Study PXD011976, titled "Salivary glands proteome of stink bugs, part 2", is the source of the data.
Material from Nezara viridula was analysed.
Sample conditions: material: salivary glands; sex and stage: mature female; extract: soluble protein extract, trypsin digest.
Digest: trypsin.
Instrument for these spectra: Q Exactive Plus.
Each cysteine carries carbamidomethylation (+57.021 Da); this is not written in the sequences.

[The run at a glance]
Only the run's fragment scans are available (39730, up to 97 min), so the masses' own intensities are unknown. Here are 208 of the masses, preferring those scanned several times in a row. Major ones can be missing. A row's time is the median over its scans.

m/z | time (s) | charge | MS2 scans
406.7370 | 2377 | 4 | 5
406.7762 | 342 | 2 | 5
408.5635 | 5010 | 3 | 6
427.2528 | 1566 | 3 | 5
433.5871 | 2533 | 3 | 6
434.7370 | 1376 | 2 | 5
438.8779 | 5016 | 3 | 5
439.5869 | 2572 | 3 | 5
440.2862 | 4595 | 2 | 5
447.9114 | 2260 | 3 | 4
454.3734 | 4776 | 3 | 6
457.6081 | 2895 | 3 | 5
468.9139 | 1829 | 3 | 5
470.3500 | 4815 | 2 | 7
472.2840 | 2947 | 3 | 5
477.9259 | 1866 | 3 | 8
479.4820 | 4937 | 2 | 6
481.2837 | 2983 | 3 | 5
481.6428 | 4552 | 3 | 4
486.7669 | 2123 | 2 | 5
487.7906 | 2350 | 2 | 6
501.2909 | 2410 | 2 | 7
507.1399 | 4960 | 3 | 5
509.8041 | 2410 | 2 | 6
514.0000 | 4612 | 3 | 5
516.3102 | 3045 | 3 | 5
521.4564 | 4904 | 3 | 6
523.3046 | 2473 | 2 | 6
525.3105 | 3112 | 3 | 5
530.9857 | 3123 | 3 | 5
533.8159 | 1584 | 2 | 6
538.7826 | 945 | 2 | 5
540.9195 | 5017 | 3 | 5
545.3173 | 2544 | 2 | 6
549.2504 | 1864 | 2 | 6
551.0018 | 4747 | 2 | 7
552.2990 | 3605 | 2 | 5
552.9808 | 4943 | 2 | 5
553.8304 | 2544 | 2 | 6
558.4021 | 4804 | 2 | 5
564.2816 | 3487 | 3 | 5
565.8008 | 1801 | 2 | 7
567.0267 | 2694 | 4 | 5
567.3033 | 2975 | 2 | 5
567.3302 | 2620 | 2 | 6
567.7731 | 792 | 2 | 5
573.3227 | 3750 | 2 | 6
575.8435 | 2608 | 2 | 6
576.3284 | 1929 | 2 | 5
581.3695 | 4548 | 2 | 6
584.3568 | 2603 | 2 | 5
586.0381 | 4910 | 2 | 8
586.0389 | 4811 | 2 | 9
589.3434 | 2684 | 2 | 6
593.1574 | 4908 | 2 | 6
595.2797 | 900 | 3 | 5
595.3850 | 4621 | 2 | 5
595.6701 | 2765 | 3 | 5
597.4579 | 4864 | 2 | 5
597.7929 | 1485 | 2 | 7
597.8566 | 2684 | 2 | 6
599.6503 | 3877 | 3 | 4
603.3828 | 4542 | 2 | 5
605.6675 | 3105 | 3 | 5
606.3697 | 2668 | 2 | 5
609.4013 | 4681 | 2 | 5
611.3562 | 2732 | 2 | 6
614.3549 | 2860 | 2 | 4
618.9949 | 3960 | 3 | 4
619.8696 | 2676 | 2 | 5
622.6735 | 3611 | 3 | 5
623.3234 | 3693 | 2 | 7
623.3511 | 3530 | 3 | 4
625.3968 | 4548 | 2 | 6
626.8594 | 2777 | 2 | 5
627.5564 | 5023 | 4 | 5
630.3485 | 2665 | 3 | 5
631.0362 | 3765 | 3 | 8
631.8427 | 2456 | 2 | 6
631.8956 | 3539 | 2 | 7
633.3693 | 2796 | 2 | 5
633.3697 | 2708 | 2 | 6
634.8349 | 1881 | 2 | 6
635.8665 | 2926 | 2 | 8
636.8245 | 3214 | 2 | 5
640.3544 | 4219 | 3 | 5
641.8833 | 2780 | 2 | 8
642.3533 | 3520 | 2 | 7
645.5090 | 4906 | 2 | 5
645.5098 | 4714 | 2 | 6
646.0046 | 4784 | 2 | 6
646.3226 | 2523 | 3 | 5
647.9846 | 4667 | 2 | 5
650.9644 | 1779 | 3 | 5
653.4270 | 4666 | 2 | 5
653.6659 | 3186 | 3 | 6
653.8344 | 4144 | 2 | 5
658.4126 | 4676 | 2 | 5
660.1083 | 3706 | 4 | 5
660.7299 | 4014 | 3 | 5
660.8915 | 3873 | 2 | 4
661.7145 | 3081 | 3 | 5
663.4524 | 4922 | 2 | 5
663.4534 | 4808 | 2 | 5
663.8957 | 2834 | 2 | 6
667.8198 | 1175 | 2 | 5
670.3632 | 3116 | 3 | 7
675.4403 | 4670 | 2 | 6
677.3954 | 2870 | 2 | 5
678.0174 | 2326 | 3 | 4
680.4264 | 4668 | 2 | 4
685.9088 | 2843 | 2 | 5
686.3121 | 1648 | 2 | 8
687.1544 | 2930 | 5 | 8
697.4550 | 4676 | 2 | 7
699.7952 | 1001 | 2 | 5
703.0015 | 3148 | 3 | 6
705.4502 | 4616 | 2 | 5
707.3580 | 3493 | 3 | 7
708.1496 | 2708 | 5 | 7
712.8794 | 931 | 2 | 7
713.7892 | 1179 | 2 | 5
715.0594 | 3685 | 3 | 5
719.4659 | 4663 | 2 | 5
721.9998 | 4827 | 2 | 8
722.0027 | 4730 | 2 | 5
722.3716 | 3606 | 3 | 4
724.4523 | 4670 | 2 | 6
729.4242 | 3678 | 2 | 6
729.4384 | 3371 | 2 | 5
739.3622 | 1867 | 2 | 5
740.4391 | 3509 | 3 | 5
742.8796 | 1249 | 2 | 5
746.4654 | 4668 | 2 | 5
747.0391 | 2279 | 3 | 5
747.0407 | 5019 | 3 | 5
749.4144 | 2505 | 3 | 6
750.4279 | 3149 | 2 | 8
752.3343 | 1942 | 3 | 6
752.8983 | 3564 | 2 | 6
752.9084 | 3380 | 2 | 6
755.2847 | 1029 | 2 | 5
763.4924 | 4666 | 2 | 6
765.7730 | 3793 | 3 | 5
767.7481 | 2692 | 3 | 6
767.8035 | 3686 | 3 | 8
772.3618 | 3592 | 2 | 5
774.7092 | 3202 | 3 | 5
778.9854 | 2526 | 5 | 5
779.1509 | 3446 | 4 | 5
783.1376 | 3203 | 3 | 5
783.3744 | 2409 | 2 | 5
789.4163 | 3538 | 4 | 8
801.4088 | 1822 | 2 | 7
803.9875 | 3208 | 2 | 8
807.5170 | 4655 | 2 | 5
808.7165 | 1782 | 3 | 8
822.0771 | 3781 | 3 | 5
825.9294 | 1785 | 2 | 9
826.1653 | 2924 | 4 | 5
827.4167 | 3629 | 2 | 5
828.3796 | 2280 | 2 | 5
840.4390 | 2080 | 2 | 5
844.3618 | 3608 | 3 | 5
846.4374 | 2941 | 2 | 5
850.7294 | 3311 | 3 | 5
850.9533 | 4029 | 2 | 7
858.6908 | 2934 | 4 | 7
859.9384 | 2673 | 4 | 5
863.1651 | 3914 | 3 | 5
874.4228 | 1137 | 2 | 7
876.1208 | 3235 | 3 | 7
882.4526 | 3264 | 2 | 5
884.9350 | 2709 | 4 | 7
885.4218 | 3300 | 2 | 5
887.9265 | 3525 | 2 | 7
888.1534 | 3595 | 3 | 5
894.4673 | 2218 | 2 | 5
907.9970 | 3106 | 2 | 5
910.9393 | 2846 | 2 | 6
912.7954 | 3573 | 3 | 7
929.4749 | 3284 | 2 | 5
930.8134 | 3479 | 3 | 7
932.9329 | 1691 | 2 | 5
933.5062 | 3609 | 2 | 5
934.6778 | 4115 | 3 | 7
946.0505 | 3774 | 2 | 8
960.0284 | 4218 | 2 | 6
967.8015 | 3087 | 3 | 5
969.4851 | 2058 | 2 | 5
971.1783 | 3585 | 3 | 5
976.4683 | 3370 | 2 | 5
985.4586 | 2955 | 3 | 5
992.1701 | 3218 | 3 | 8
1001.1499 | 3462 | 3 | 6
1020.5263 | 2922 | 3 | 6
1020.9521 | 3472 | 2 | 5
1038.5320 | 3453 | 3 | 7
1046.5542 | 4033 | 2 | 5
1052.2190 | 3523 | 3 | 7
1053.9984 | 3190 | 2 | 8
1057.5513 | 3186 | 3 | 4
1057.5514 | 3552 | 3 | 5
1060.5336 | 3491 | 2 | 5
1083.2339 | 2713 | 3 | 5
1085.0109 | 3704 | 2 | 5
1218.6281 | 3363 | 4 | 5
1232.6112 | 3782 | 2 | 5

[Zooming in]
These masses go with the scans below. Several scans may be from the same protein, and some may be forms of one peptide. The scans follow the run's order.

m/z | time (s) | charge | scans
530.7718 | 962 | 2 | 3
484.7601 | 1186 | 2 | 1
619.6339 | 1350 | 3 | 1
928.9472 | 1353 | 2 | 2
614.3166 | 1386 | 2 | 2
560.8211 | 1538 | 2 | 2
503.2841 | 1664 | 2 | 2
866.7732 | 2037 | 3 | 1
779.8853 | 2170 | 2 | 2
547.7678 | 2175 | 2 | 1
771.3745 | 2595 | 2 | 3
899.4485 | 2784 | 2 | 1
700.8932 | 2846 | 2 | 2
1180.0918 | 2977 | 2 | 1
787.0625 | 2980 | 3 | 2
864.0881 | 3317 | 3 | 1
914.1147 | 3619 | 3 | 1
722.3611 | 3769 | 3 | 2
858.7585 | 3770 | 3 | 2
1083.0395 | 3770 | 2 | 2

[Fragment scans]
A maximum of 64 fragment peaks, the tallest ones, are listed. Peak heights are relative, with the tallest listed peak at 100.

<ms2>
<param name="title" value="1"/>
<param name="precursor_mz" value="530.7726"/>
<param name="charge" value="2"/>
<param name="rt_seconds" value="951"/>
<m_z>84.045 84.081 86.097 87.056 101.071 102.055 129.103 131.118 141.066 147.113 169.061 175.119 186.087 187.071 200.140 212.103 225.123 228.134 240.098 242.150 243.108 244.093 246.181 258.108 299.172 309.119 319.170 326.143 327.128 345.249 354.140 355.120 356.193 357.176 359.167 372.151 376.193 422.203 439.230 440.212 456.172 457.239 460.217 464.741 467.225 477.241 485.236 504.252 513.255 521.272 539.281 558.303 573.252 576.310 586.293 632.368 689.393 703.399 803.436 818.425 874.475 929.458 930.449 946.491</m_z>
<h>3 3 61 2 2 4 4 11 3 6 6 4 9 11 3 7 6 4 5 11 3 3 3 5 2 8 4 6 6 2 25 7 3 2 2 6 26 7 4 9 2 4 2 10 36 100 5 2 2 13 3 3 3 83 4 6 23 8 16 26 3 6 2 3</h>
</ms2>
Peak identities:
  175.12 y(1)
  319.17 y(3)
  376.19 y(4)
  477.24 y(5)
  576.31 y(6)
  689.39 y(7)
  803.44 y(8)
  874.48 y(9)
  187.07 b(2)
  258.11 b(3)
  372.15 b(4)
  485.24 b(5)
  359.17 y(4)-17
  460.22 y(5)-17
  558.30 y(6)-18
  169.06 b(2)-18
  240.10 b(3)-18
  354.14 b(4)-18
  355.12 b(4)-17
  467.23 b(5)-18
  102.06 a(1)
  457.24 a(5)
  186.09 int AN
  200.14 int NL-28
  228.13 int NL
  243.11 int GAN
  299.17 int ANL
  356.19 int GANL
  84.05 E-18 immonium
  86.10 L/I immonium
  87.06 N immonium
Top candidate: EGANLVTGGSR
ID confidence: very high
Probable second peptide in the scan: IQDAGTEVVK, charge 2, m/z 530.29; its peaks: y(1) 147.11, b(2) 242.15, y(2) 246.18, y(3) 345.25, b(3) 357.18, y(7) 703.40, y(8) 818.43

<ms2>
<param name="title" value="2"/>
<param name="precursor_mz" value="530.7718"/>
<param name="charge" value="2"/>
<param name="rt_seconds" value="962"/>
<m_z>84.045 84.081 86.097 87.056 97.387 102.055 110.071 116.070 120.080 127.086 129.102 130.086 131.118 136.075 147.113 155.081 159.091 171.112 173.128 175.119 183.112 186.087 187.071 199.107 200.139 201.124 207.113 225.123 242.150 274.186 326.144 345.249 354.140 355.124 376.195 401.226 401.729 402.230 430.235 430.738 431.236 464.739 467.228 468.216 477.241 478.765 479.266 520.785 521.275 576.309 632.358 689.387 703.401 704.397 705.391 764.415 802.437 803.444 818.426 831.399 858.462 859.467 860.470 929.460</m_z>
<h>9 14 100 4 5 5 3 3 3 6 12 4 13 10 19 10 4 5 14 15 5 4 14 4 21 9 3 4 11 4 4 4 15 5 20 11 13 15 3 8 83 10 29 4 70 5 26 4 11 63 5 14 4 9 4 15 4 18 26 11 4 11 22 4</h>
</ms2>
The same precursor as scan 1 and at about the same time. Shared peaks include that scan's b(2), y(1), y(4), y(5), y(6), y(7) and y(8).
Peak identities:
  175.12 y(1)
  376.20 y(4)
  477.24 y(5)
  576.31 y(6)
  689.39 y(7)
  803.44 y(8)
  187.07 b(2)
  354.14 b(4)-18
  355.12 b(4)-17
  467.23 b(5)-18
  468.22 b(5)-17
  102.06 a(1)
  173.13 int VT-28
  183.11 int VT-18
  186.09 int AN
  201.12 int VT
  84.05 E-18 immonium
  86.10 L/I immonium
  87.06 N immonium
Top candidate: EGANLVTGGSR
ID confidence: very high
Probable second peptide in the scan: IQDAGTEVVK, charge 2, m/z 530.29; its peaks: y(1) 147.11, b(2) 242.15, y(3) 345.25, y(6) 632.36, y(7) 703.40, y(8) 818.43

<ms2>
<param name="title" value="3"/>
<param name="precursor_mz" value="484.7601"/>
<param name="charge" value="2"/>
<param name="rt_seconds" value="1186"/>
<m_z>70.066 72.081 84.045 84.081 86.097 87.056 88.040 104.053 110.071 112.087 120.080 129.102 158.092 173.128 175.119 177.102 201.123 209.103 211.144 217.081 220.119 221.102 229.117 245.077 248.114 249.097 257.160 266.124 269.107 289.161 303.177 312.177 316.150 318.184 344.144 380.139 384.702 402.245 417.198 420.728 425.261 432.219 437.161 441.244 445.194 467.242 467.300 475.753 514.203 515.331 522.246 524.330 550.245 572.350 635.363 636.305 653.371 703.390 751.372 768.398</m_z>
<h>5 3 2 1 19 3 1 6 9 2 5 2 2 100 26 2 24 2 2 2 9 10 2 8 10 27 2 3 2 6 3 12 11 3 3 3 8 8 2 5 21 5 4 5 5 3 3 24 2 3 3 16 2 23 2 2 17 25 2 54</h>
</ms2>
Peak identities:
  175.12 y(1)
  312.18 y(2)
  425.26 y(3)
  524.33 y(4)
  653.37 y(5)
  768.40 y(6)
  384.70 y(6)^2
  441.24 y(7)^2
  201.12 b(2)
  316.15 b(3)
  445.19 b(4)
  158.09 y(1)-17
  635.36 y(5)-18
  318.18 y(5)-18^2
  751.37 y(6)-17
  173.13 a(2)
  417.20 a(4)
  475.75 parent-18^2
  217.08 int DE-28
  229.12 int LD
  245.08 int DE
  344.14 int DEV
  72.08 V immonium
  84.05 E-18 immonium
  86.10 L/I immonium
  88.04 D immonium
  110.07 H immonium
  112.09 R-17 immonium
Top candidate: SLDEVIHR
ID confidence: very high

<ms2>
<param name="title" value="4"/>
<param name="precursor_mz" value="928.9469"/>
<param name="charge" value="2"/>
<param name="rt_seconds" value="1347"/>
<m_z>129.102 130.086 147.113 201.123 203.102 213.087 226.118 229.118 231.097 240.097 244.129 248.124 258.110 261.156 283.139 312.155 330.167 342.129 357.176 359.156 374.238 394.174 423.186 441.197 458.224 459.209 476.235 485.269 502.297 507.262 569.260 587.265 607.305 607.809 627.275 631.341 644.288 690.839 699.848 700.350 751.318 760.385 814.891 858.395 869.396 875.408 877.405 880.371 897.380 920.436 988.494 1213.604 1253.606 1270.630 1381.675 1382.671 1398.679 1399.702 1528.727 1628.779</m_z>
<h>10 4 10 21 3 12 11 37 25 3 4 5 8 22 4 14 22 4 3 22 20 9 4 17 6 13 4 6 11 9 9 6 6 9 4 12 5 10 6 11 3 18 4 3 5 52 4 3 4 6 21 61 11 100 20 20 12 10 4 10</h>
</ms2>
Peak identities:
  147.11 y(1)
  261.16 y(2)
  374.24 y(3)
  502.30 y(4)
  631.34 y(5)
  760.39 y(6)
  875.41 y(7)
  988.49 y(8)
  1213.60 y(10)
  607.31 y(10)^2
  1270.63 y(11)
  1398.68 y(12)
  699.85 y(12)^2
  1628.78 y(14)
  814.89 y(14)^2
  229.12 b(2)
  330.17 b(3)
  459.21 b(4)
  587.27 b(5)
  644.29 b(6)
  869.40 b(8)
  129.10 y(1)-18
  130.09 y(1)-17
  244.13 y(2)-17
  485.27 y(4)-17
  858.40 y(7)-17
  1253.61 y(11)-17
  1381.68 y(12)-17
  690.84 y(12)-18^2
  312.16 b(3)-18
  441.20 b(4)-18
  569.26 b(5)-18
  201.12 a(2)
  920.44 parent-17^2
  203.10 int ET-28
  213.09 int ET-18
  226.12 int PQ
  231.10 int ET
  240.10 int EQ-18
  258.11 int EQ
  283.14 int QGP
  357.18 int QID
  359.16 int TEQ
  1382.67 y(12)-17 isotope
Top candidate: VETEQGPQIDEEQLNK
ID confidence: very high

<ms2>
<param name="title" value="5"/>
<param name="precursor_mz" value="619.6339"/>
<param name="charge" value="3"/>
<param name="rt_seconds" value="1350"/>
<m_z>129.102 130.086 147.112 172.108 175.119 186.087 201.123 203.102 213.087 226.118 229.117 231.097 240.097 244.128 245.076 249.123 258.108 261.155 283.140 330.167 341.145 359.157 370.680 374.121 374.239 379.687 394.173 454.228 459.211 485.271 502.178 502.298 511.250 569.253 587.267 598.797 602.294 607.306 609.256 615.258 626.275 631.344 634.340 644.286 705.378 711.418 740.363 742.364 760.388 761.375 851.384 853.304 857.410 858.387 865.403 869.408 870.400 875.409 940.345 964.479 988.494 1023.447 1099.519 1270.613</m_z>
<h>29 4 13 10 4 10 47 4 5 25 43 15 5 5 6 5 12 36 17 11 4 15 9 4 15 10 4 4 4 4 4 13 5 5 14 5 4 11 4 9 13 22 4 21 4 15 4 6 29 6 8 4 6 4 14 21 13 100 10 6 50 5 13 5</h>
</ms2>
The same neutral mass as scan 4, in a different charge state and at about the same time. Recurring here: that scan's y(3), y(4), y(5), y(6), y(7), y(8), y(10)^2 and y(11).
Peak identities:
  147.11 y(1)
  261.16 y(2)
  374.24 y(3)
  502.30 y(4)
  631.34 y(5)
  760.39 y(6)
  875.41 y(7)
  988.49 y(8)
  607.31 y(10)^2
  1270.61 y(11)
  229.12 b(2)
  330.17 b(3)
  459.21 b(4)
  587.27 b(5)
  644.29 b(6)
  869.41 b(8)
  129.10 y(1)-18
  130.09 y(1)-17
  244.13 y(2)-17
  485.27 y(4)-17
  742.36 y(6)-18
  858.39 y(7)-17
  1099.52 y(9)-17
  598.80 y(10)-17^2
  870.40 y(15)-18^2
  569.25 b(5)-18
  626.28 b(6)-18
  851.38 b(8)-18
  964.48 b(9)-18
  201.12 a(2)
  186.09 int QG
  203.10 int ET-28
  213.09 int ET-18
  226.12 int PQ
  231.10 int ET
  240.10 int EQ-18
  245.08 int DE
  258.11 int EQ
  283.14 int QGP
  341.15 int TEQ-18
  359.16 int TEQ
  374.12 int DEE
  454.23 int PQID
  502.18 int DEEQ
Top candidate: VETEQGPQIDEEQLNK
ID confidence: very high

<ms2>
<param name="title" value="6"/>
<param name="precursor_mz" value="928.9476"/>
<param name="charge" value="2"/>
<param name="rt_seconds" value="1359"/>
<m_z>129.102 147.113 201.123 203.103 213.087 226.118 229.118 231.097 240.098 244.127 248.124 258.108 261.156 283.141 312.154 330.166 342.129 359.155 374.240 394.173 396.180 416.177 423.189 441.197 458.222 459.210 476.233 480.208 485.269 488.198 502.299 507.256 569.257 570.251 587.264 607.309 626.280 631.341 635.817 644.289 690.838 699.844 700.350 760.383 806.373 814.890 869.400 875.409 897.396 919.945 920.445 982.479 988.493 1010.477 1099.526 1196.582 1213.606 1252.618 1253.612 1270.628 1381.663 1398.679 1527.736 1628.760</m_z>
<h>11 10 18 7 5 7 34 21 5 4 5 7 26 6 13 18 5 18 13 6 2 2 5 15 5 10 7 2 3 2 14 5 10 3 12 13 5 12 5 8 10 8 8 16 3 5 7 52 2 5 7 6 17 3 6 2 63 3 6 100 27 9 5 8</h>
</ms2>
Same neutral mass as scan 5, at another charge and at about the same time. Recurring here: scan 5's y(3), y(4), y(5), y(6), y(7), y(8), y(10)^2 and y(11).
Peak identities:
  147.11 y(1)
  261.16 y(2)
  374.24 y(3)
  502.30 y(4)
  631.34 y(5)
  760.38 y(6)
  875.41 y(7)
  988.49 y(8)
  1213.61 y(10)
  607.31 y(10)^2
  1270.63 y(11)
  635.82 y(11)^2
  1398.68 y(12)
  699.84 y(12)^2
  1527.74 y(13)
  814.89 y(14)^2
  229.12 b(2)
  330.17 b(3)
  459.21 b(4)
  587.26 b(5)
  644.29 b(6)
  869.40 b(8)
  982.48 b(9)
  129.10 y(1)-18
  244.13 y(2)-17
  485.27 y(4)-17
  1099.53 y(9)-17
  1196.58 y(10)-17
  1252.62 y(11)-18
  1253.61 y(11)-17
  1381.66 y(12)-17
  690.84 y(12)-18^2
  806.37 y(14)-17^2
  312.15 b(3)-18
  441.20 b(4)-18
  569.26 b(5)-18
  626.28 b(6)-18
  201.12 a(2)
  919.95 parent-18^2
  203.10 int ET-28
  213.09 int ET-18
  226.12 int PQ
  231.10 int ET
  240.10 int EQ-18
  258.11 int EQ
  283.14 int QGP
  359.16 int TEQ
  416.18 int TEQG
  488.20 int ETEQ
  700.35 y(12)^2 isotope
  920.45 parent-18^2 isotope
Top candidate: VETEQGPQIDEEQLNK
ID confidence: very high

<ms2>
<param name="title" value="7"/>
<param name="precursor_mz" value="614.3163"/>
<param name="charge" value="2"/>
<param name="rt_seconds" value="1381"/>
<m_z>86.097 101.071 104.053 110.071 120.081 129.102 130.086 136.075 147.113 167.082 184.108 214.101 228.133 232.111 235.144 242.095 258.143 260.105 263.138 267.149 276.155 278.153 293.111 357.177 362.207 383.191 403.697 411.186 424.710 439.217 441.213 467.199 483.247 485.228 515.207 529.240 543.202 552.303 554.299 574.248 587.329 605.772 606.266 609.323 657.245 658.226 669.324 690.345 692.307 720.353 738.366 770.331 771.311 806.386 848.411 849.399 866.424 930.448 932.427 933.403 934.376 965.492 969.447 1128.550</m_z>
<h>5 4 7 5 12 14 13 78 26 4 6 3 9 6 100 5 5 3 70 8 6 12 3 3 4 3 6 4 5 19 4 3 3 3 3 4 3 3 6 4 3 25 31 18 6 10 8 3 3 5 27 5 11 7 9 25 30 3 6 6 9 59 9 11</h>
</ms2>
Peak identities:
  147.11 y(1)
  276.16 y(2)
  439.22 y(3)
  552.30 y(4)
  609.32 y(5)
  738.37 y(6)
  866.42 y(7)
  965.49 y(8)
  483.25 y(8)^2
  1128.55 y(9)
  263.14 b(2)
  362.21 b(3)
  129.10 y(1)-18
  130.09 y(1)-17
  258.14 y(2)-18
  720.35 y(6)-18
  848.41 y(7)-18
  849.40 y(7)-17
  424.71 y(7)-18^2
  235.14 a(2)
  228.13 int VQ
  293.11 int YE
  357.18 int VQE
  86.10 L/I immonium
  101.07 Q immonium
  136.08 Y immonium
Top candidate: VYVQEGIYEK
ID confidence: very high
Probable second peptide in the scan: QMYHDLYMK, charge 2, m/z 614.78; its peaks: b(2) 260.11, y(2) 278.15, y(3) 441.21, y(4) 554.30, y(5) 669.32, y(6) 806.39, y(7) 969.45

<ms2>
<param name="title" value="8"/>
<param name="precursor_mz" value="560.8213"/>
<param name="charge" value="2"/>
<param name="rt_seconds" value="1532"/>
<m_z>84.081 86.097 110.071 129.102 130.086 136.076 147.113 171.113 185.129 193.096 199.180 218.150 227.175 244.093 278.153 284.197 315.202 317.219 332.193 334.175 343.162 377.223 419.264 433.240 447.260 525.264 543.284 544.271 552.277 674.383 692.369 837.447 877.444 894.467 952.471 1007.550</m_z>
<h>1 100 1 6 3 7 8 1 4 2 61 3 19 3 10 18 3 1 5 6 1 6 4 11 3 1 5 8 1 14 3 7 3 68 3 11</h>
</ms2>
Peak identities:
  147.11 y(1)
  332.19 y(3)
  433.24 y(4)
  674.38 y(6)
  837.45 y(7)
  894.47 y(8)
  1007.55 y(9)
  227.18 b(2)
  284.20 b(3)
  447.26 b(4)
  129.10 y(1)-18
  130.09 y(1)-17
  543.28 y(5)-18
  544.27 y(5)-17
  877.44 y(8)-17
  199.18 a(2)
  419.26 a(4)
  171.11 int LG
  334.18 int LGY
  84.08 K-17 immonium
  86.10 L/I immonium
  136.08 Y immonium
Top candidate: ILGYIQTGQK
ID confidence: very high

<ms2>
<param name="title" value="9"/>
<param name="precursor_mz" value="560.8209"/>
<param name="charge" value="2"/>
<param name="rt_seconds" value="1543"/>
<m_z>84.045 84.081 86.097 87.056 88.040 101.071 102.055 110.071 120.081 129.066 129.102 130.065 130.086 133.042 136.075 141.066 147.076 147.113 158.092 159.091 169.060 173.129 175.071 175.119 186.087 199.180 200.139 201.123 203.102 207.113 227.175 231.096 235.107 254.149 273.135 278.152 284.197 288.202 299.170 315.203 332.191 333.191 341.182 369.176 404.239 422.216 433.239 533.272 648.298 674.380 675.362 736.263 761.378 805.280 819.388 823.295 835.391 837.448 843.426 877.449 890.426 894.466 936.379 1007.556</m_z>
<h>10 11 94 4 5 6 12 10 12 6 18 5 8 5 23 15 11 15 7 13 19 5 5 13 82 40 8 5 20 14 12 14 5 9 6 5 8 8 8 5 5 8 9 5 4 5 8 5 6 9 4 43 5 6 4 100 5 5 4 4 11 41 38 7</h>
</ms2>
Same precursor as scan 8 and at about the same time. Shared peaks include that scan's b(3), y(1), y(3), y(4), y(6), y(7), y(8) and y(9).
Peak identities:
  147.11 y(1)
  332.19 y(3)
  433.24 y(4)
  674.38 y(6)
  837.45 y(7)
  894.47 y(8)
  1007.56 y(9)
  227.18 b(2)
  284.20 b(3)
  129.10 y(1)-18
  130.09 y(1)-17
  877.45 y(8)-17
  199.18 a(2)
  84.05 Q-17 immonium
  84.08 K-17 immonium
  86.10 L/I immonium
  101.07 Q immonium
  136.08 Y immonium
Top candidate: ILGYIQTGQK
ID confidence: very high

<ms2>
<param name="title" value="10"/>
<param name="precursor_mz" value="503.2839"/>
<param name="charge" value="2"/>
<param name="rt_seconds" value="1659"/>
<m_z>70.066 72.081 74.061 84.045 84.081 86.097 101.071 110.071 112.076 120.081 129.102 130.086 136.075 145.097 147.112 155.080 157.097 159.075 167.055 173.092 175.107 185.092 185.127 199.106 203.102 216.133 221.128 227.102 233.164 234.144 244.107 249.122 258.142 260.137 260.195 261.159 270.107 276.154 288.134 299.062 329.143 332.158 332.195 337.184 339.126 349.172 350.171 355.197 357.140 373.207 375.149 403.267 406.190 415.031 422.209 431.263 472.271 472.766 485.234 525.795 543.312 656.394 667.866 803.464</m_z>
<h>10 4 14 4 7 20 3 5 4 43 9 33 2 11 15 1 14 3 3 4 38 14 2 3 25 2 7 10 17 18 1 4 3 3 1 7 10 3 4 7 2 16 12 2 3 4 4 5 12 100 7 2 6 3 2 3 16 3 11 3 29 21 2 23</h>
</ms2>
Peak identities:
  147.11 y(1)
  276.15 y(2)
  373.21 y(3)
  472.27 y(4)
  543.31 y(5)
  656.39 y(6)
  803.46 y(7)
  203.10 b(2)
  350.17 b(3)
  129.10 y(1)-18
  130.09 y(1)-17
  258.14 y(2)-18
  355.20 y(3)-18
  185.09 b(2)-18
  332.16 b(3)-18
  74.06 a(1)
  175.11 a(2)
  185.13 int IA
  199.11 int PE-28
  221.13 int TF-28
  227.10 int PE
  233.16 int FI-28
  249.12 int TF
  261.16 int FI
  332.20 int FIA
  431.26 int FIAV
  70.07 P immonium
  72.08 V immonium
  84.05 E-18 immonium
  84.08 K-17 immonium
  86.10 L/I immonium
  120.08 F immonium
Top candidate: TTFIAVPEK
ID confidence: very high

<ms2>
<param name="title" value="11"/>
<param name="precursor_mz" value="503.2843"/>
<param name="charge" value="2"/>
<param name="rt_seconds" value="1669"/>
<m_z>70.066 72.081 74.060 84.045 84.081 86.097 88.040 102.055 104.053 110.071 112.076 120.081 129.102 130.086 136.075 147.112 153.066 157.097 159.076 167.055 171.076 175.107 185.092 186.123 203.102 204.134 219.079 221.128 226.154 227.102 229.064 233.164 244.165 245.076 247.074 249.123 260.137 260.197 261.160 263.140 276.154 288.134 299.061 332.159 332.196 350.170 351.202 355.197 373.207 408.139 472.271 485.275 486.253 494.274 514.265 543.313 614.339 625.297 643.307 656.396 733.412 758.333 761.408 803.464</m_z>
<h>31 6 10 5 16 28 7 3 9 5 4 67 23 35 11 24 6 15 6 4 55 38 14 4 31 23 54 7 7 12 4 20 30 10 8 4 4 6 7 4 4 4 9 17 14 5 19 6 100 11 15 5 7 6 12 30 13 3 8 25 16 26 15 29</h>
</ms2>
The same precursor as scan 10 and at about the same time. Shared peaks include that scan's b(3), y(1), y(2), y(3), y(4), y(5), y(6) and y(7).
Peak identities:
  147.11 y(1)
  276.15 y(2)
  373.21 y(3)
  472.27 y(4)
  543.31 y(5)
  656.40 y(6)
  803.46 y(7)
  203.10 b(2)
  350.17 b(3)
  129.10 y(1)-18
  130.09 y(1)-17
  355.20 y(3)-18
  185.09 b(2)-18
  332.16 b(3)-18
  74.06 a(1)
  175.11 a(2)
  494.27 parent-18^2
  221.13 int TF-28
  227.10 int PE
  233.16 int FI-28
  249.12 int TF
  261.16 int FI
  332.20 int FIA
  70.07 P immonium
  72.08 V immonium
  84.05 E-18 immonium
  84.08 K-17 immonium
  86.10 L/I immonium
  102.06 E immonium
  120.08 F immonium
Top candidate: TTFIAVPEK
ID confidence: very high
Probable second peptide in the scan: DMDEYFGK, charge 2, m/z 502.71; its peaks: y(2) 204.13, b(2) 247.07, y(3) 351.20, y(4) 514.27, y(5) 643.31, y(6) 758.33

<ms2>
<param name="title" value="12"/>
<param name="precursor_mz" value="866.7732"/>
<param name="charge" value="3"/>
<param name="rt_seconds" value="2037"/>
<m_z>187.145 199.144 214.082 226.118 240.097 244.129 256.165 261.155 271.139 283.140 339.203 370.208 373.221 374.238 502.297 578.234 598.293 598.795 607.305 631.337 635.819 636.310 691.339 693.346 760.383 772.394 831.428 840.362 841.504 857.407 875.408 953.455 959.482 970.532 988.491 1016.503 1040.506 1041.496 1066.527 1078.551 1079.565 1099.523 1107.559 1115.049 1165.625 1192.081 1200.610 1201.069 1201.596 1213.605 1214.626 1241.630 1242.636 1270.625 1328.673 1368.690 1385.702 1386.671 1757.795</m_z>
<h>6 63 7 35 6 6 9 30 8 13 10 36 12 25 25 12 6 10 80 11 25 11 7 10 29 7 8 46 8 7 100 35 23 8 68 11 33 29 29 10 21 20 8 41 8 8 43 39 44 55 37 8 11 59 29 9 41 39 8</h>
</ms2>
Relative to scan 6, this peptide measures about 741.42 Da heavier. The peaks in common include scan 6's y(5), y(6), y(7), y(8), y(10), y(10)^2, y(11) and y(11)^2. Moved by the same mass: that scan's b(2) to 970.53 (b(9) here), b(4) to 1200.61 (b(11) here), b(5) to 1328.67 (b(12) here), b(6) to 1385.70 (b(13) here).
Peak identities:
  261.16 y(2)
  374.24 y(3)
  502.30 y(4)
  631.34 y(5)
  760.38 y(6)
  875.41 y(7)
  988.49 y(8)
  1213.61 y(10)
  607.31 y(10)^2
  1270.63 y(11)
  635.82 y(11)^2
  1757.80 y(15)
  1066.53 y(18)^2
  1115.05 y(19)^2
  199.14 b(2)
  256.17 b(3)
  370.21 b(4)
  970.53 b(9)
  1200.61 b(11)
  1328.67 b(12)
  1385.70 b(13)
  693.35 b(13)^2
  244.13 y(2)-17
  857.41 y(7)-18
  1099.52 y(9)-17
  598.29 y(10)-18^2
  598.80 y(10)-17^2
  691.34 y(12)-17^2
  1192.08 y(21)-17^2
  1368.69 b(13)-17
  1040.51 b(19)-17^2
  226.12 int PQ
  271.14 int VGN
  283.14 int QGP
  339.20 int PQI
  373.22 int PFK
Top candidate: VVGNPFKVETEQGPQIDEEQLNK
ID confidence: very high

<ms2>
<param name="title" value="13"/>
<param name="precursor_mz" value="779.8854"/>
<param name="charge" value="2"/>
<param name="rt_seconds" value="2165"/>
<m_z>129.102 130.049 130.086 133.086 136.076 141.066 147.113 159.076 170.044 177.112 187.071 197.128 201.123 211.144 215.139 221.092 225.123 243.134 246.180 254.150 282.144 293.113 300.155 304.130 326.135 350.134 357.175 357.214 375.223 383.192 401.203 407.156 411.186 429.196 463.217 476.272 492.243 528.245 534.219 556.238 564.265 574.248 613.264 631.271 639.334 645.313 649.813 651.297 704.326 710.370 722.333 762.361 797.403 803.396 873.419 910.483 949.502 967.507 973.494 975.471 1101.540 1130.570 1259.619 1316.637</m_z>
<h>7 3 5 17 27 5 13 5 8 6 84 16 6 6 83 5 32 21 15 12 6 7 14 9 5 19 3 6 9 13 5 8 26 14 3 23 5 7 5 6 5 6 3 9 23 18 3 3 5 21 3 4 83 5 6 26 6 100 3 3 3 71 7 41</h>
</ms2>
Peak identities:
  147.11 y(1)
  246.18 y(2)
  375.22 y(3)
  476.27 y(4)
  639.33 y(5)
  710.37 y(6)
  797.40 y(7)
  910.48 y(8)
  967.51 y(9)
  1130.57 y(10)
  1259.62 y(11)
  1316.64 y(12)
  243.13 b(2)
  300.16 b(3)
  429.20 b(4)
  762.36 b(7)
  129.10 y(1)-18
  130.09 y(1)-17
  357.21 y(3)-18
  949.50 y(9)-18
  649.81 y(12)-18^2
  225.12 b(2)-18
  282.14 b(3)-18
  411.19 b(4)-18
  574.25 b(5)-18
  631.27 b(6)-18
  215.14 a(2)
  401.20 a(4)
  141.07 int SA-18
  159.08 int SA
  187.07 int GE
  201.12 int LS
  221.09 int YG
  293.11 int EY
  350.13 int GEY
  407.16 int GEYG
  463.22 int LGEY
  136.08 Y immonium
Top candidate: ELGEYGLSAYTEVK
ID confidence: very high

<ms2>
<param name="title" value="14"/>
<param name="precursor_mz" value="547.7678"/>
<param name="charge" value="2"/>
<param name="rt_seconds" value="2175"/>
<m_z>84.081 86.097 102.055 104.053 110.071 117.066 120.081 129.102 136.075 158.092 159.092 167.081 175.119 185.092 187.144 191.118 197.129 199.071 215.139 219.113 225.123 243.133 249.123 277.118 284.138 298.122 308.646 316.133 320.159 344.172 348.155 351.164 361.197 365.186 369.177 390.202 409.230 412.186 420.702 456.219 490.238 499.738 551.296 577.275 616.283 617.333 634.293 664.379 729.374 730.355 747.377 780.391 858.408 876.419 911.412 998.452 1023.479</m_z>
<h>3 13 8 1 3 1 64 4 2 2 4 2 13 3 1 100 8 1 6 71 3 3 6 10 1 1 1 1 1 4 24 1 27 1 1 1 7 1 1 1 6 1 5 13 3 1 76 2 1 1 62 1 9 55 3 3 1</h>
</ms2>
Peak identities:
  175.12 y(1)
  361.20 y(2)
  490.24 y(3)
  577.28 y(4)
  634.29 y(5)
  747.38 y(6)
  876.42 y(7)
  1023.48 y(8)
  219.11 b(2)
  348.16 b(3)
  158.09 y(1)-17
  344.17 y(2)-17
  616.28 y(5)-18
  308.65 y(5)-18^2
  730.36 y(6)-17
  365.19 y(6)-18^2
  858.41 y(7)-18
  191.12 a(2)
  320.16 a(3)
  215.14 int EL-28
  225.12 int EL-18
  243.13 int EL
  249.12 int FE-28
  277.12 int FE
  390.20 int FEL
  86.10 L/I immonium
  102.06 E immonium
  120.08 F immonium
  159.09 W immonium
Top candidate: AFELGSEWR
ID confidence: very high

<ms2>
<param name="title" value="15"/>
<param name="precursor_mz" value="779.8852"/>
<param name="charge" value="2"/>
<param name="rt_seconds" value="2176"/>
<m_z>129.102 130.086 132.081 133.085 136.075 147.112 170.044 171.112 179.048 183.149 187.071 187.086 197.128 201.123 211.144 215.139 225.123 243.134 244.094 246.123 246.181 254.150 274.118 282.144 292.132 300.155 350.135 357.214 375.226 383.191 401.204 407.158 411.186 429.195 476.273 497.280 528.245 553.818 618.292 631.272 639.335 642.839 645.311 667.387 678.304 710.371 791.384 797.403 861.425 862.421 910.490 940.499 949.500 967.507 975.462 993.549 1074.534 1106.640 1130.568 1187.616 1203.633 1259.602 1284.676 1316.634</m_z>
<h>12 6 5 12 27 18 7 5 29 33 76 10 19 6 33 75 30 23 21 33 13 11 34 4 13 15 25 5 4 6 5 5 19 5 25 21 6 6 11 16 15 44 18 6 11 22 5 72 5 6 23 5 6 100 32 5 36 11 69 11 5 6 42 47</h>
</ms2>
The same precursor as scan 13 and at about the same time. The peaks in common include that scan's y(4), y(5), y(6), y(7), y(8), y(9), y(10) and y(12).
Peak identities:
  147.11 y(1)
  246.18 y(2)
  375.23 y(3)
  476.27 y(4)
  639.34 y(5)
  710.37 y(6)
  797.40 y(7)
  910.49 y(8)
  967.51 y(9)
  1130.57 y(10)
  1316.63 y(12)
  243.13 b(2)
  300.16 b(3)
  429.20 b(4)
  129.10 y(1)-18
  130.09 y(1)-17
  357.21 y(3)-18
  949.50 y(9)-18
  225.12 b(2)-18
  282.14 b(3)-18
  411.19 b(4)-18
  631.27 b(6)-18
  215.14 a(2)
  401.20 a(4)
  171.11 int LG
  187.07 int GE
  201.12 int LS
  350.14 int GEY
  407.16 int GEYG
  136.08 Y immonium
Top candidate: ELGEYGLSAYTEVK
ID confidence: very high

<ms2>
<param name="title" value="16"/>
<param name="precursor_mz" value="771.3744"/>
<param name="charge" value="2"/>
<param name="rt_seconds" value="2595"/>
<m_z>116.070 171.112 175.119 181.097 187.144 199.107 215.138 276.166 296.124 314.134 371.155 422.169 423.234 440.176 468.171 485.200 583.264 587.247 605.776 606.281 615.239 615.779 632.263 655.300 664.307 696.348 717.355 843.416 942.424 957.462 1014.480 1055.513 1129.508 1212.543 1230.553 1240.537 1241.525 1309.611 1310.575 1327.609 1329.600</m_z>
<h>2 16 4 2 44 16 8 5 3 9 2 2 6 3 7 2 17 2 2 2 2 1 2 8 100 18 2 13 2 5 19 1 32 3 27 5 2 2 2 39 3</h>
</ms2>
Peak identities:
  175.12 y(1)
  276.17 y(2)
  423.23 y(3)
  583.26 y(4)
  696.35 y(5)
  843.42 y(6)
  957.46 y(7)
  1014.48 y(8)
  1129.51 y(9)
  1230.55 y(10)
  615.78 y(10)^2
  1327.61 y(11)
  664.31 y(11)^2
  215.14 b(2)
  1212.54 y(10)-18
  1310.58 y(11)-17
  655.30 y(11)-18^2
  187.14 a(2)
  171.11 int PT-28
  181.10 int PT-18
  199.11 int PT
  296.12 int PTD-18
  314.13 int PTD
  371.16 int PTDG
  485.20 int PTDGN
  632.26 int PTDGNF
Top candidate: TIPTDGNFLCFTR
ID confidence: very high

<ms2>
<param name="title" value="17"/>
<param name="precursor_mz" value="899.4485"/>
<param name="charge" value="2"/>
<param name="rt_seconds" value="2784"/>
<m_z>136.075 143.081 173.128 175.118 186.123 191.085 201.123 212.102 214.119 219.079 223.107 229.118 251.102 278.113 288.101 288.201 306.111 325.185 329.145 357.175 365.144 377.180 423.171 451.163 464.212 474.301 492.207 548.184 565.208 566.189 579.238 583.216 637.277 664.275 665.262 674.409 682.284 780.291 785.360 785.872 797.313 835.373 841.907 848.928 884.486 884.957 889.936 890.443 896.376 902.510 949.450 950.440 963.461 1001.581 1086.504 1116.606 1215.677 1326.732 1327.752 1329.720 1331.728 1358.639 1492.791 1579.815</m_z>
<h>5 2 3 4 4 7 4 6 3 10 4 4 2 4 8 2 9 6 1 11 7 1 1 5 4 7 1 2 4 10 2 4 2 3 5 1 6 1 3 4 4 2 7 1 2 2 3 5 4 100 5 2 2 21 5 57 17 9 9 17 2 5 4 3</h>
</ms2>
Peak identities:
  175.12 y(1)
  288.20 y(2)
  474.30 y(4)
  674.41 y(6)
  902.51 y(8)
  1001.58 y(9)
  1116.61 y(10)
  1215.68 y(11)
  1329.72 y(12)
  1492.79 y(13)
  1579.82 y(14)
  219.08 b(2)
  306.11 b(3)
  583.22 b(5)
  682.28 b(6)
  797.31 b(7)
  896.38 b(8)
  884.49 y(8)-18
  288.10 b(3)-18
  451.16 b(4)-18
  565.21 b(5)-18
  566.19 b(5)-17
  664.28 b(6)-18
  665.26 b(6)-17
  780.29 b(7)-17
  191.09 a(2)
  278.11 a(3)
  890.44 parent-18^2
  173.13 int SI-28
  186.12 int NV-28
  201.12 int SI
  214.12 int NV
  223.11 int SY-28
  251.10 int SY
  329.15 int NVD
  365.14 int SYN
  377.18 int YNV
  464.21 int SYNV
  492.21 int YNVD
  136.08 Y immonium
Top candidate: SMSYNVDVPMSISVIR
ID confidence: very high

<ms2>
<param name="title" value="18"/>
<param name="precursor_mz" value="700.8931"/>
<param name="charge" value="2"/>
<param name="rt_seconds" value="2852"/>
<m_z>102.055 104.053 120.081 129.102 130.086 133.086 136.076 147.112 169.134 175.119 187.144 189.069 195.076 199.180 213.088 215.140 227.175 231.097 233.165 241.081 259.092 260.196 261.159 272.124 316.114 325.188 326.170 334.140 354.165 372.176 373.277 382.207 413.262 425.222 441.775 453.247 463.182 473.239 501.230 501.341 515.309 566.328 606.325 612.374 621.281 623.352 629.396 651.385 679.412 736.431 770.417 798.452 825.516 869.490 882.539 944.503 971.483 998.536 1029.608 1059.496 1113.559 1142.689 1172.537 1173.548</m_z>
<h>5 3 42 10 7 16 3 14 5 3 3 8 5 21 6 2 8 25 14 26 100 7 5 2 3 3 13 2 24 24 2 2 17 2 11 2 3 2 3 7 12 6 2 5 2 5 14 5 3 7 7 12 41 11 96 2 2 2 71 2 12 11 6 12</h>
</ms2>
Peak identities:
  147.11 y(1)
  260.20 y(2)
  373.28 y(3)
  501.34 y(4)
  629.40 y(5)
  825.52 y(7)
  413.26 y(7)^2
  882.54 y(8)
  441.78 y(8)^2
  1029.61 y(9)
  515.31 y(9)^2
  1142.69 y(10)
  259.09 b(2)
  372.18 b(3)
  129.10 y(1)-18
  130.09 y(1)-17
  612.37 y(5)-17
  241.08 b(2)-18
  354.17 b(3)-18
  501.23 b(4)-18
  102.06 a(1)
  231.10 a(2)
  199.18 int IL-28
  227.18 int IL
  233.17 int IF-28
  261.16 int IF
  325.19 int PVQ
  382.21 int GPVQ
  453.25 int PVQQ
  566.33 int PVQQI
  679.41 int PVQQIL
  120.08 F immonium
Top candidate: EEIFGPVQQILK
ID confidence: very high

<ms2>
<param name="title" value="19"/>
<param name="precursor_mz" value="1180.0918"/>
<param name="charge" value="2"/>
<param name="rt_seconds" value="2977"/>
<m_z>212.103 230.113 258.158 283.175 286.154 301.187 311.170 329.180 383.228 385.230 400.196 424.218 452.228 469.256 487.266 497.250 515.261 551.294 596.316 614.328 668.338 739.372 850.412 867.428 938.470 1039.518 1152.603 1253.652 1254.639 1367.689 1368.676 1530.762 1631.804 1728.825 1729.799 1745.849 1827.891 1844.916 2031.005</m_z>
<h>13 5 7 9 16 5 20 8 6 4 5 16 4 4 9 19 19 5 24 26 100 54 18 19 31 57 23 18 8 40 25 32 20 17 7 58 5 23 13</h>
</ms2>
Peak identities:
  424.22 y(4)
  668.34 y(6)
  739.37 y(7)
  867.43 y(8)
  938.47 y(9)
  1039.52 y(10)
  1152.60 y(11)
  1253.65 y(12)
  1367.69 y(13)
  1530.76 y(14)
  1631.80 y(15)
  1745.85 y(16)
  1844.92 y(17)
  2031.01 y(18)
  230.11 b(3)
  329.18 b(4)
  515.26 b(5)
  614.33 b(6)
  850.41 y(8)-17
  1728.83 y(16)-17
  1827.89 y(17)-17
  212.10 b(3)-18
  311.17 b(4)-18
  497.25 b(5)-18
  596.32 b(6)-18
  301.19 a(4)
  487.27 a(5)
  258.16 int VW-28
  286.15 int VW
  400.20 int WVN
Top candidate: AGTVWVNTYNTITAQAPFGGYK
ID confidence: very high

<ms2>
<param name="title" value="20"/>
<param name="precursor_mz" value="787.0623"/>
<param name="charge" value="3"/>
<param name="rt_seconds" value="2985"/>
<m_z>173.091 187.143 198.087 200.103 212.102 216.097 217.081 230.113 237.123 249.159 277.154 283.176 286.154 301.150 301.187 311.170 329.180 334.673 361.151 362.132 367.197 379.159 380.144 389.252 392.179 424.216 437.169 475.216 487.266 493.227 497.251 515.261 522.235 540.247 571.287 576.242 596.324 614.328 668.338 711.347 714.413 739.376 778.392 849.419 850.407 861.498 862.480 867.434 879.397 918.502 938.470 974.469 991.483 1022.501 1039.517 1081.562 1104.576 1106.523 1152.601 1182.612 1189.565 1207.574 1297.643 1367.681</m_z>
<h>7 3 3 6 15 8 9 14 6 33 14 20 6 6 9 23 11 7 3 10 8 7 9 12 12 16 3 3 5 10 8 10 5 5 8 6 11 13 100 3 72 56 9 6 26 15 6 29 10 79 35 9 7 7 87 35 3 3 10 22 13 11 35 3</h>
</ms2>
The same neutral mass as scan 19, in a different charge state and at about the same time. Shared peaks include scan 19's y(4), y(6), y(7), y(8), y(9), y(10), y(11) and y(13).
Peak identities:
  367.20 y(3)
  424.22 y(4)
  571.29 y(5)
  668.34 y(6)
  334.67 y(6)^2
  739.38 y(7)
  867.43 y(8)
  938.47 y(9)
  1039.52 y(10)
  1152.60 y(11)
  1367.68 y(13)
  230.11 b(3)
  329.18 b(4)
  515.26 b(5)
  614.33 b(6)
  1106.52 b(10)
  1207.57 b(11)
  850.41 y(8)-17
  212.10 b(3)-18
  311.17 b(4)-18
  497.25 b(5)-18
  711.35 b(7)-17
  974.47 b(9)-18
  1189.57 b(11)-18
  301.19 a(4)
  487.27 a(5)
  173.09 int TA
  198.09 int NT-18
  200.10 int AQ
  216.10 int NT
  286.15 int VW
  301.15 int TAQ
  361.15 int NTY-18
  379.16 int NTY
  522.24 int PFGGY
Top candidate: AGTVWVNTYNTITAQAPFGGYK
ID confidence: very high
Probable second peptide in the scan: LYDTYGFPLDLTR, charge 2, m/z 787.40; its peaks: b(2) 277.15, y(3) 389.25, b(3) 392.18, b(4) 493.23, y(6) 714.41, y(8) 918.50, y(9) 1081.56, y(10) 1182.61, y(11) 1297.64

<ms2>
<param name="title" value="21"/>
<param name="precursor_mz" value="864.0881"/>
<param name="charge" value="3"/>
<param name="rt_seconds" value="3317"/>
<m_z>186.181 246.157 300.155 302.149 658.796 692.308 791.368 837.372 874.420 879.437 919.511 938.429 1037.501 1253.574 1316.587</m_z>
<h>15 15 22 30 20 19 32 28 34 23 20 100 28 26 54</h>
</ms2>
Peak identities:
  246.16 y(2)
  837.37 y(7)
  938.43 y(8)
  1037.50 y(9)
  1253.57 y(11)
  879.44 b(9)
  692.31 b(7)-17
  791.37 b(8)-17
Top candidate: VGNAGYFVAPTIFSEVTDDM(+15.99)TIAR
ID confidence: high

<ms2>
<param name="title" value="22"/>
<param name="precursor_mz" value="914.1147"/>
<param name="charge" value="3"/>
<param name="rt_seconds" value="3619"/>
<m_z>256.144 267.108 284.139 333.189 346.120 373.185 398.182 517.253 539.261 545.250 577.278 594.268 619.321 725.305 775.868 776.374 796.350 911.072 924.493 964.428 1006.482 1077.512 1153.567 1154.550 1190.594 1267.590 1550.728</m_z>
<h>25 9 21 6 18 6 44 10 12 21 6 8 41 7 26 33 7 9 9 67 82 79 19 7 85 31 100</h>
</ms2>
Peak identities:
  333.19 y(2)
  594.27 y(4)
  725.31 y(5)
  796.35 y(6)
  1006.48 y(8)
  1153.57 y(9)
  577.28 y(9)^2
  1267.59 y(10)
  1550.73 y(12)
  775.87 y(12)^2
  267.11 b(2)
  619.32 b(6)
  964.43 b(9)
  1077.51 b(10)
  539.26 b(10)^2
  1190.59 b(11)
  256.14 int PW-28
  284.14 int PW
  346.12 int CGQ
  398.18 int PWN
  545.25 int PWNF
  776.37 y(12)^2 isotope
Top candidate: HEPVGVCGQIIPWNFPLAMCTWK
ID confidence: very high

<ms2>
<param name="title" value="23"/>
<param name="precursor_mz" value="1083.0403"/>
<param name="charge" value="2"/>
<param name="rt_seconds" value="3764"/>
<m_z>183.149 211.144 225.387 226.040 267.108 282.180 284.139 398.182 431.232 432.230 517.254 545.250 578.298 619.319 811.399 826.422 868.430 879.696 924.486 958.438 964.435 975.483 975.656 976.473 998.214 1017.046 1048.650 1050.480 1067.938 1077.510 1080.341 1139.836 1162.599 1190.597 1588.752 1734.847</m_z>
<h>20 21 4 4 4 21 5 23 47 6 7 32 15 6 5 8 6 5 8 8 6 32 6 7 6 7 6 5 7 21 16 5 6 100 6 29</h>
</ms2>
Against scan 22, this peptide measures about 575.26 Da lighter. Shared peaks include that scan's b(2), b(6), b(9), b(10) and b(11). Shifted by that mass: that scan's y(8) to 431.23 (y(4) here), y(9) to 578.30 (y(5) here), y(12) to 975.48 (y(8) here).
Peak identities:
  431.23 y(4)
  578.30 y(5)
  975.48 y(8)
  267.11 b(2)
  619.32 b(6)
  964.44 b(9)
  1077.51 b(10)
  1190.60 b(11)
  1734.85 b(15)
  958.44 y(8)-17
  1162.60 a(11)
  183.15 int IP-28
  211.14 int IP
  282.18 int PLA
  284.14 int PW
  398.18 int PWN
  545.25 int PWNF
Top candidate: HEPVGVCGQIIPWNFPLAM
ID confidence: high

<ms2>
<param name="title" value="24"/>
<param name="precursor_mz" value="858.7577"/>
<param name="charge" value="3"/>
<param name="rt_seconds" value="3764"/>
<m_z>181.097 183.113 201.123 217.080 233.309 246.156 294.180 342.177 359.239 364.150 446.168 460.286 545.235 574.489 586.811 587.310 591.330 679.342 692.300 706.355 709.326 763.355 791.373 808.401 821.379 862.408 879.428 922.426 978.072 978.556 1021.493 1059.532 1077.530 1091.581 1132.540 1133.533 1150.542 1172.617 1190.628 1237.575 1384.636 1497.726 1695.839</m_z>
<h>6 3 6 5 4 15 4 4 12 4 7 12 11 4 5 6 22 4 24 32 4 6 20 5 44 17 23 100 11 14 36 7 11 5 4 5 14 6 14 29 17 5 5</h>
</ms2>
Compared with scan 21, this peptide measures about 15.99 Da lighter. The peaks in common include scan 21's b(9) and y(2). Shifted by that mass: that scan's y(7) to 821.38, y(8) to 922.43, y(9) to 1021.49, y(11) to 1237.58.
Peak identities:
  246.16 y(2)
  359.24 y(3)
  460.29 y(4)
  591.33 y(5)
  706.36 y(6)
  821.38 y(7)
  922.43 y(8)
  1021.49 y(9)
  1150.54 y(10)
  1237.58 y(11)
  1384.64 y(12)
  1497.73 y(13)
  1695.84 y(15)
  342.18 b(4)
  709.33 b(7)
  808.40 b(8)
  879.43 b(9)
  1077.53 b(11)
  1190.63 b(12)
  1132.54 y(10)-18
  545.24 b(6)-17
  692.30 b(7)-17
  791.37 b(8)-17
  862.41 b(9)-17
  1059.53 b(11)-18
  1172.62 b(12)-18
  183.11 int VT-18
  201.12 int VT
  217.08 int SE
  364.15 int FSE
Top candidate: VGNAGYFVAPTIFSEVTDDMTIAR
ID confidence: very high

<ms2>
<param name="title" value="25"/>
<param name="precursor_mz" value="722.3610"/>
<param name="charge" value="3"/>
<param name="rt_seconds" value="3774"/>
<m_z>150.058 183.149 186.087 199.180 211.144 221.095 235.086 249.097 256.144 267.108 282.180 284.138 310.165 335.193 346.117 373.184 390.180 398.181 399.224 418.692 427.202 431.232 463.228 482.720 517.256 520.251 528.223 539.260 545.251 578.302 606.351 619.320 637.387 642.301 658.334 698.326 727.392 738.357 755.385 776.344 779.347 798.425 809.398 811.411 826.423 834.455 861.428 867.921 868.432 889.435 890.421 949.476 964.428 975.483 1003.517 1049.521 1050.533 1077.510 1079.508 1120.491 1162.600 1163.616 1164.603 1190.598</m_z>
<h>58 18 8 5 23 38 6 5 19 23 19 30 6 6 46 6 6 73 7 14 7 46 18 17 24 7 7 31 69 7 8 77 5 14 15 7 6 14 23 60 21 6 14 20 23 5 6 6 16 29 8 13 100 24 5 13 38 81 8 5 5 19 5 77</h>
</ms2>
Same neutral mass as scan 23, in a different charge state and at about the same time. Shared peaks include scan 23's b(2), b(6), b(9), b(10), b(11), y(4), y(5) and y(8).
Peak identities:
  150.06 y(1)
  221.10 y(2)
  431.23 y(4)
  578.30 y(5)
  975.48 y(8)
  267.11 b(2)
  463.23 b(4)
  520.25 b(5)
  619.32 b(6)
  310.17 b(6)^2
  779.35 b(7)
  390.18 b(7)^2
  418.69 b(8)^2
  964.43 b(9)
  482.72 b(9)^2
  1077.51 b(10)
  539.26 b(10)^2
  1190.60 b(11)
  867.92 b(15)^2
  249.10 b(2)-18
  1049.52 a(10)
  1162.60 a(11)
  183.15 int IP-28
  186.09 int GQ
  211.14 int IP
  256.14 int PW-28
  282.18 int PLA
  284.14 int PW
  346.12 int CGQ
  398.18 int PWN
  545.25 int PWNF
  642.30 int PWNFP
  755.39 int PWNFPL
Top candidate: HEPVGVCGQIIPWNFPLAM
ID confidence: very high

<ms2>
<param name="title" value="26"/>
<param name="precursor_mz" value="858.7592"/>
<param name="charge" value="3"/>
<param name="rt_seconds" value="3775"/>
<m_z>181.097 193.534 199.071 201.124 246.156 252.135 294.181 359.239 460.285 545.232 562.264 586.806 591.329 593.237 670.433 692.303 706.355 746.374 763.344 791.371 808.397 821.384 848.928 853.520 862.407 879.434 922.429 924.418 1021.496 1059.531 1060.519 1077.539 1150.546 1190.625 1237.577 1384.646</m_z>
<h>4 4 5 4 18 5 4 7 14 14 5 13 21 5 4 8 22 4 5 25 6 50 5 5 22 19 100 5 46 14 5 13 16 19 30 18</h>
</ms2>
The same precursor as scan 24 and at about the same time. Recurring here: that scan's y(5), y(6), y(7), y(8), y(9), y(10), y(11) and y(12).
Peak identities:
  246.16 y(2)
  359.24 y(3)
  460.29 y(4)
  591.33 y(5)
  706.36 y(6)
  821.38 y(7)
  922.43 y(8)
  1021.50 y(9)
  1150.55 y(10)
  1237.58 y(11)
  1384.65 y(12)
  562.26 b(6)
  808.40 b(8)
  879.43 b(9)
  1077.54 b(11)
  1190.63 b(12)
  545.23 b(6)-17
  692.30 b(7)-17
  791.37 b(8)-17
  862.41 b(9)-17
  1059.53 b(11)-18
  1060.52 b(11)-17
  201.12 int VT
Top candidate: VGNAGYFVAPTIFSEVTDDMTIAR
ID confidence: very high

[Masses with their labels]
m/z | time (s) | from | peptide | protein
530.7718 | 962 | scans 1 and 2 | EGANLVTGGSR | Aldehyde dehydrogenase domain-containing protein (A0A9P0HQM2)
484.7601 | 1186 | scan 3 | SLDEVIHR | Aldehyde dehydrogenase domain-containing protein (A0A9P0HQM2)
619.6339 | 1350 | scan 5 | VETEQGPQIDEEQLNK | Aldehyde dehydrogenase domain-containing protein (A0A9P0HQM2)
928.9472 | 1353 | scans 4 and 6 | VETEQGPQIDEEQLNK | Aldehyde dehydrogenase domain-containing protein (A0A9P0HQM2)
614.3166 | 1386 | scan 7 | VYVQEGIYEK | Aldehyde dehydrogenase domain-containing protein (A0A9P0HQM2)
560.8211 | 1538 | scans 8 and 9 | ILGYIQTGQK | Aldehyde dehydrogenase domain-containing protein (A0A9P0HQM2)
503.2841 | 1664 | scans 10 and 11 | TTFIAVPEK | Aldehyde dehydrogenase domain-containing protein (A0A9P0HQM2)
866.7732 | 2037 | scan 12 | VVGNPFKVETEQGPQIDEEQLNK | Aldehyde dehydrogenase domain-containing protein (A0A9P0HQM2)
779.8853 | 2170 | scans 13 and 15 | ELGEYGLSAYTEVK | Aldehyde dehydrogenase domain-containing protein (A0A9P0HQM2)
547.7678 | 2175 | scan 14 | AFELGSEWR | Aldehyde dehydrogenase domain-containing protein (A0A9P0HQM2)
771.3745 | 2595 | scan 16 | TIPTDGNFLCFTR | Aldehyde dehydrogenase domain-containing protein (A0A9P0HQM2)
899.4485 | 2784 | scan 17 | SMSYNVDVPMSISVIR | Aldehyde dehydrogenase domain-containing protein (A0A9P0HQM2)
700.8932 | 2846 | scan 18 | EEIFGPVQQILK | Aldehyde dehydrogenase domain-containing protein (A0A9P0HQM2)
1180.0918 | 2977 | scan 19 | AGTVWVNTYNTITAQAPFGGYK | Aldehyde dehydrogenase domain-containing protein (A0A9P0HQM2)
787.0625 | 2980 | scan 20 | AGTVWVNTYNTITAQAPFGGYK | Aldehyde dehydrogenase domain-containing protein (A0A9P0HQM2)
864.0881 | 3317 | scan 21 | VGNAGYFVAPTIFSEVTDDM(+15.99)TIAR | Aldehyde dehydrogenase domain-containing protein (A0A9P0HQM2)
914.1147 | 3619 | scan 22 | HEPVGVCGQIIPWNFPLAMCTWK | Aldehyde dehydrogenase domain-containing protein (A0A9P0HQM2)
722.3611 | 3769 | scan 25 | HEPVGVCGQIIPWNFPLAM | Aldehyde dehydrogenase domain-containing protein (A0A9P0HQM2)
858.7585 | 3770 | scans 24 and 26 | VGNAGYFVAPTIFSEVTDDMTIAR | Aldehyde dehydrogenase domain-containing protein (A0A9P0HQM2)
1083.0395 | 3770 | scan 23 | HEPVGVCGQIIPWNFPLAM | Aldehyde dehydrogenase domain-containing protein (A0A9P0HQM2)

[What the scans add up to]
- Scans 1, 2, 3, 4, 5, 6, 7, 8, 9, 10, 11, 12, 13, 14, 15, 16, 17, 18, 19, 20, 21, 22, 23, 24, 25 and 26: 16 peptides of Aldehyde dehydrogenase domain-containing protein (NEZAVI_LOCUS14082, A0A9P0HQM2). These scans cover residues 540-548, 586-601, 614-649, 767-776, 789-868, 871-878, 907-928 and 935-957 of its 959 residues.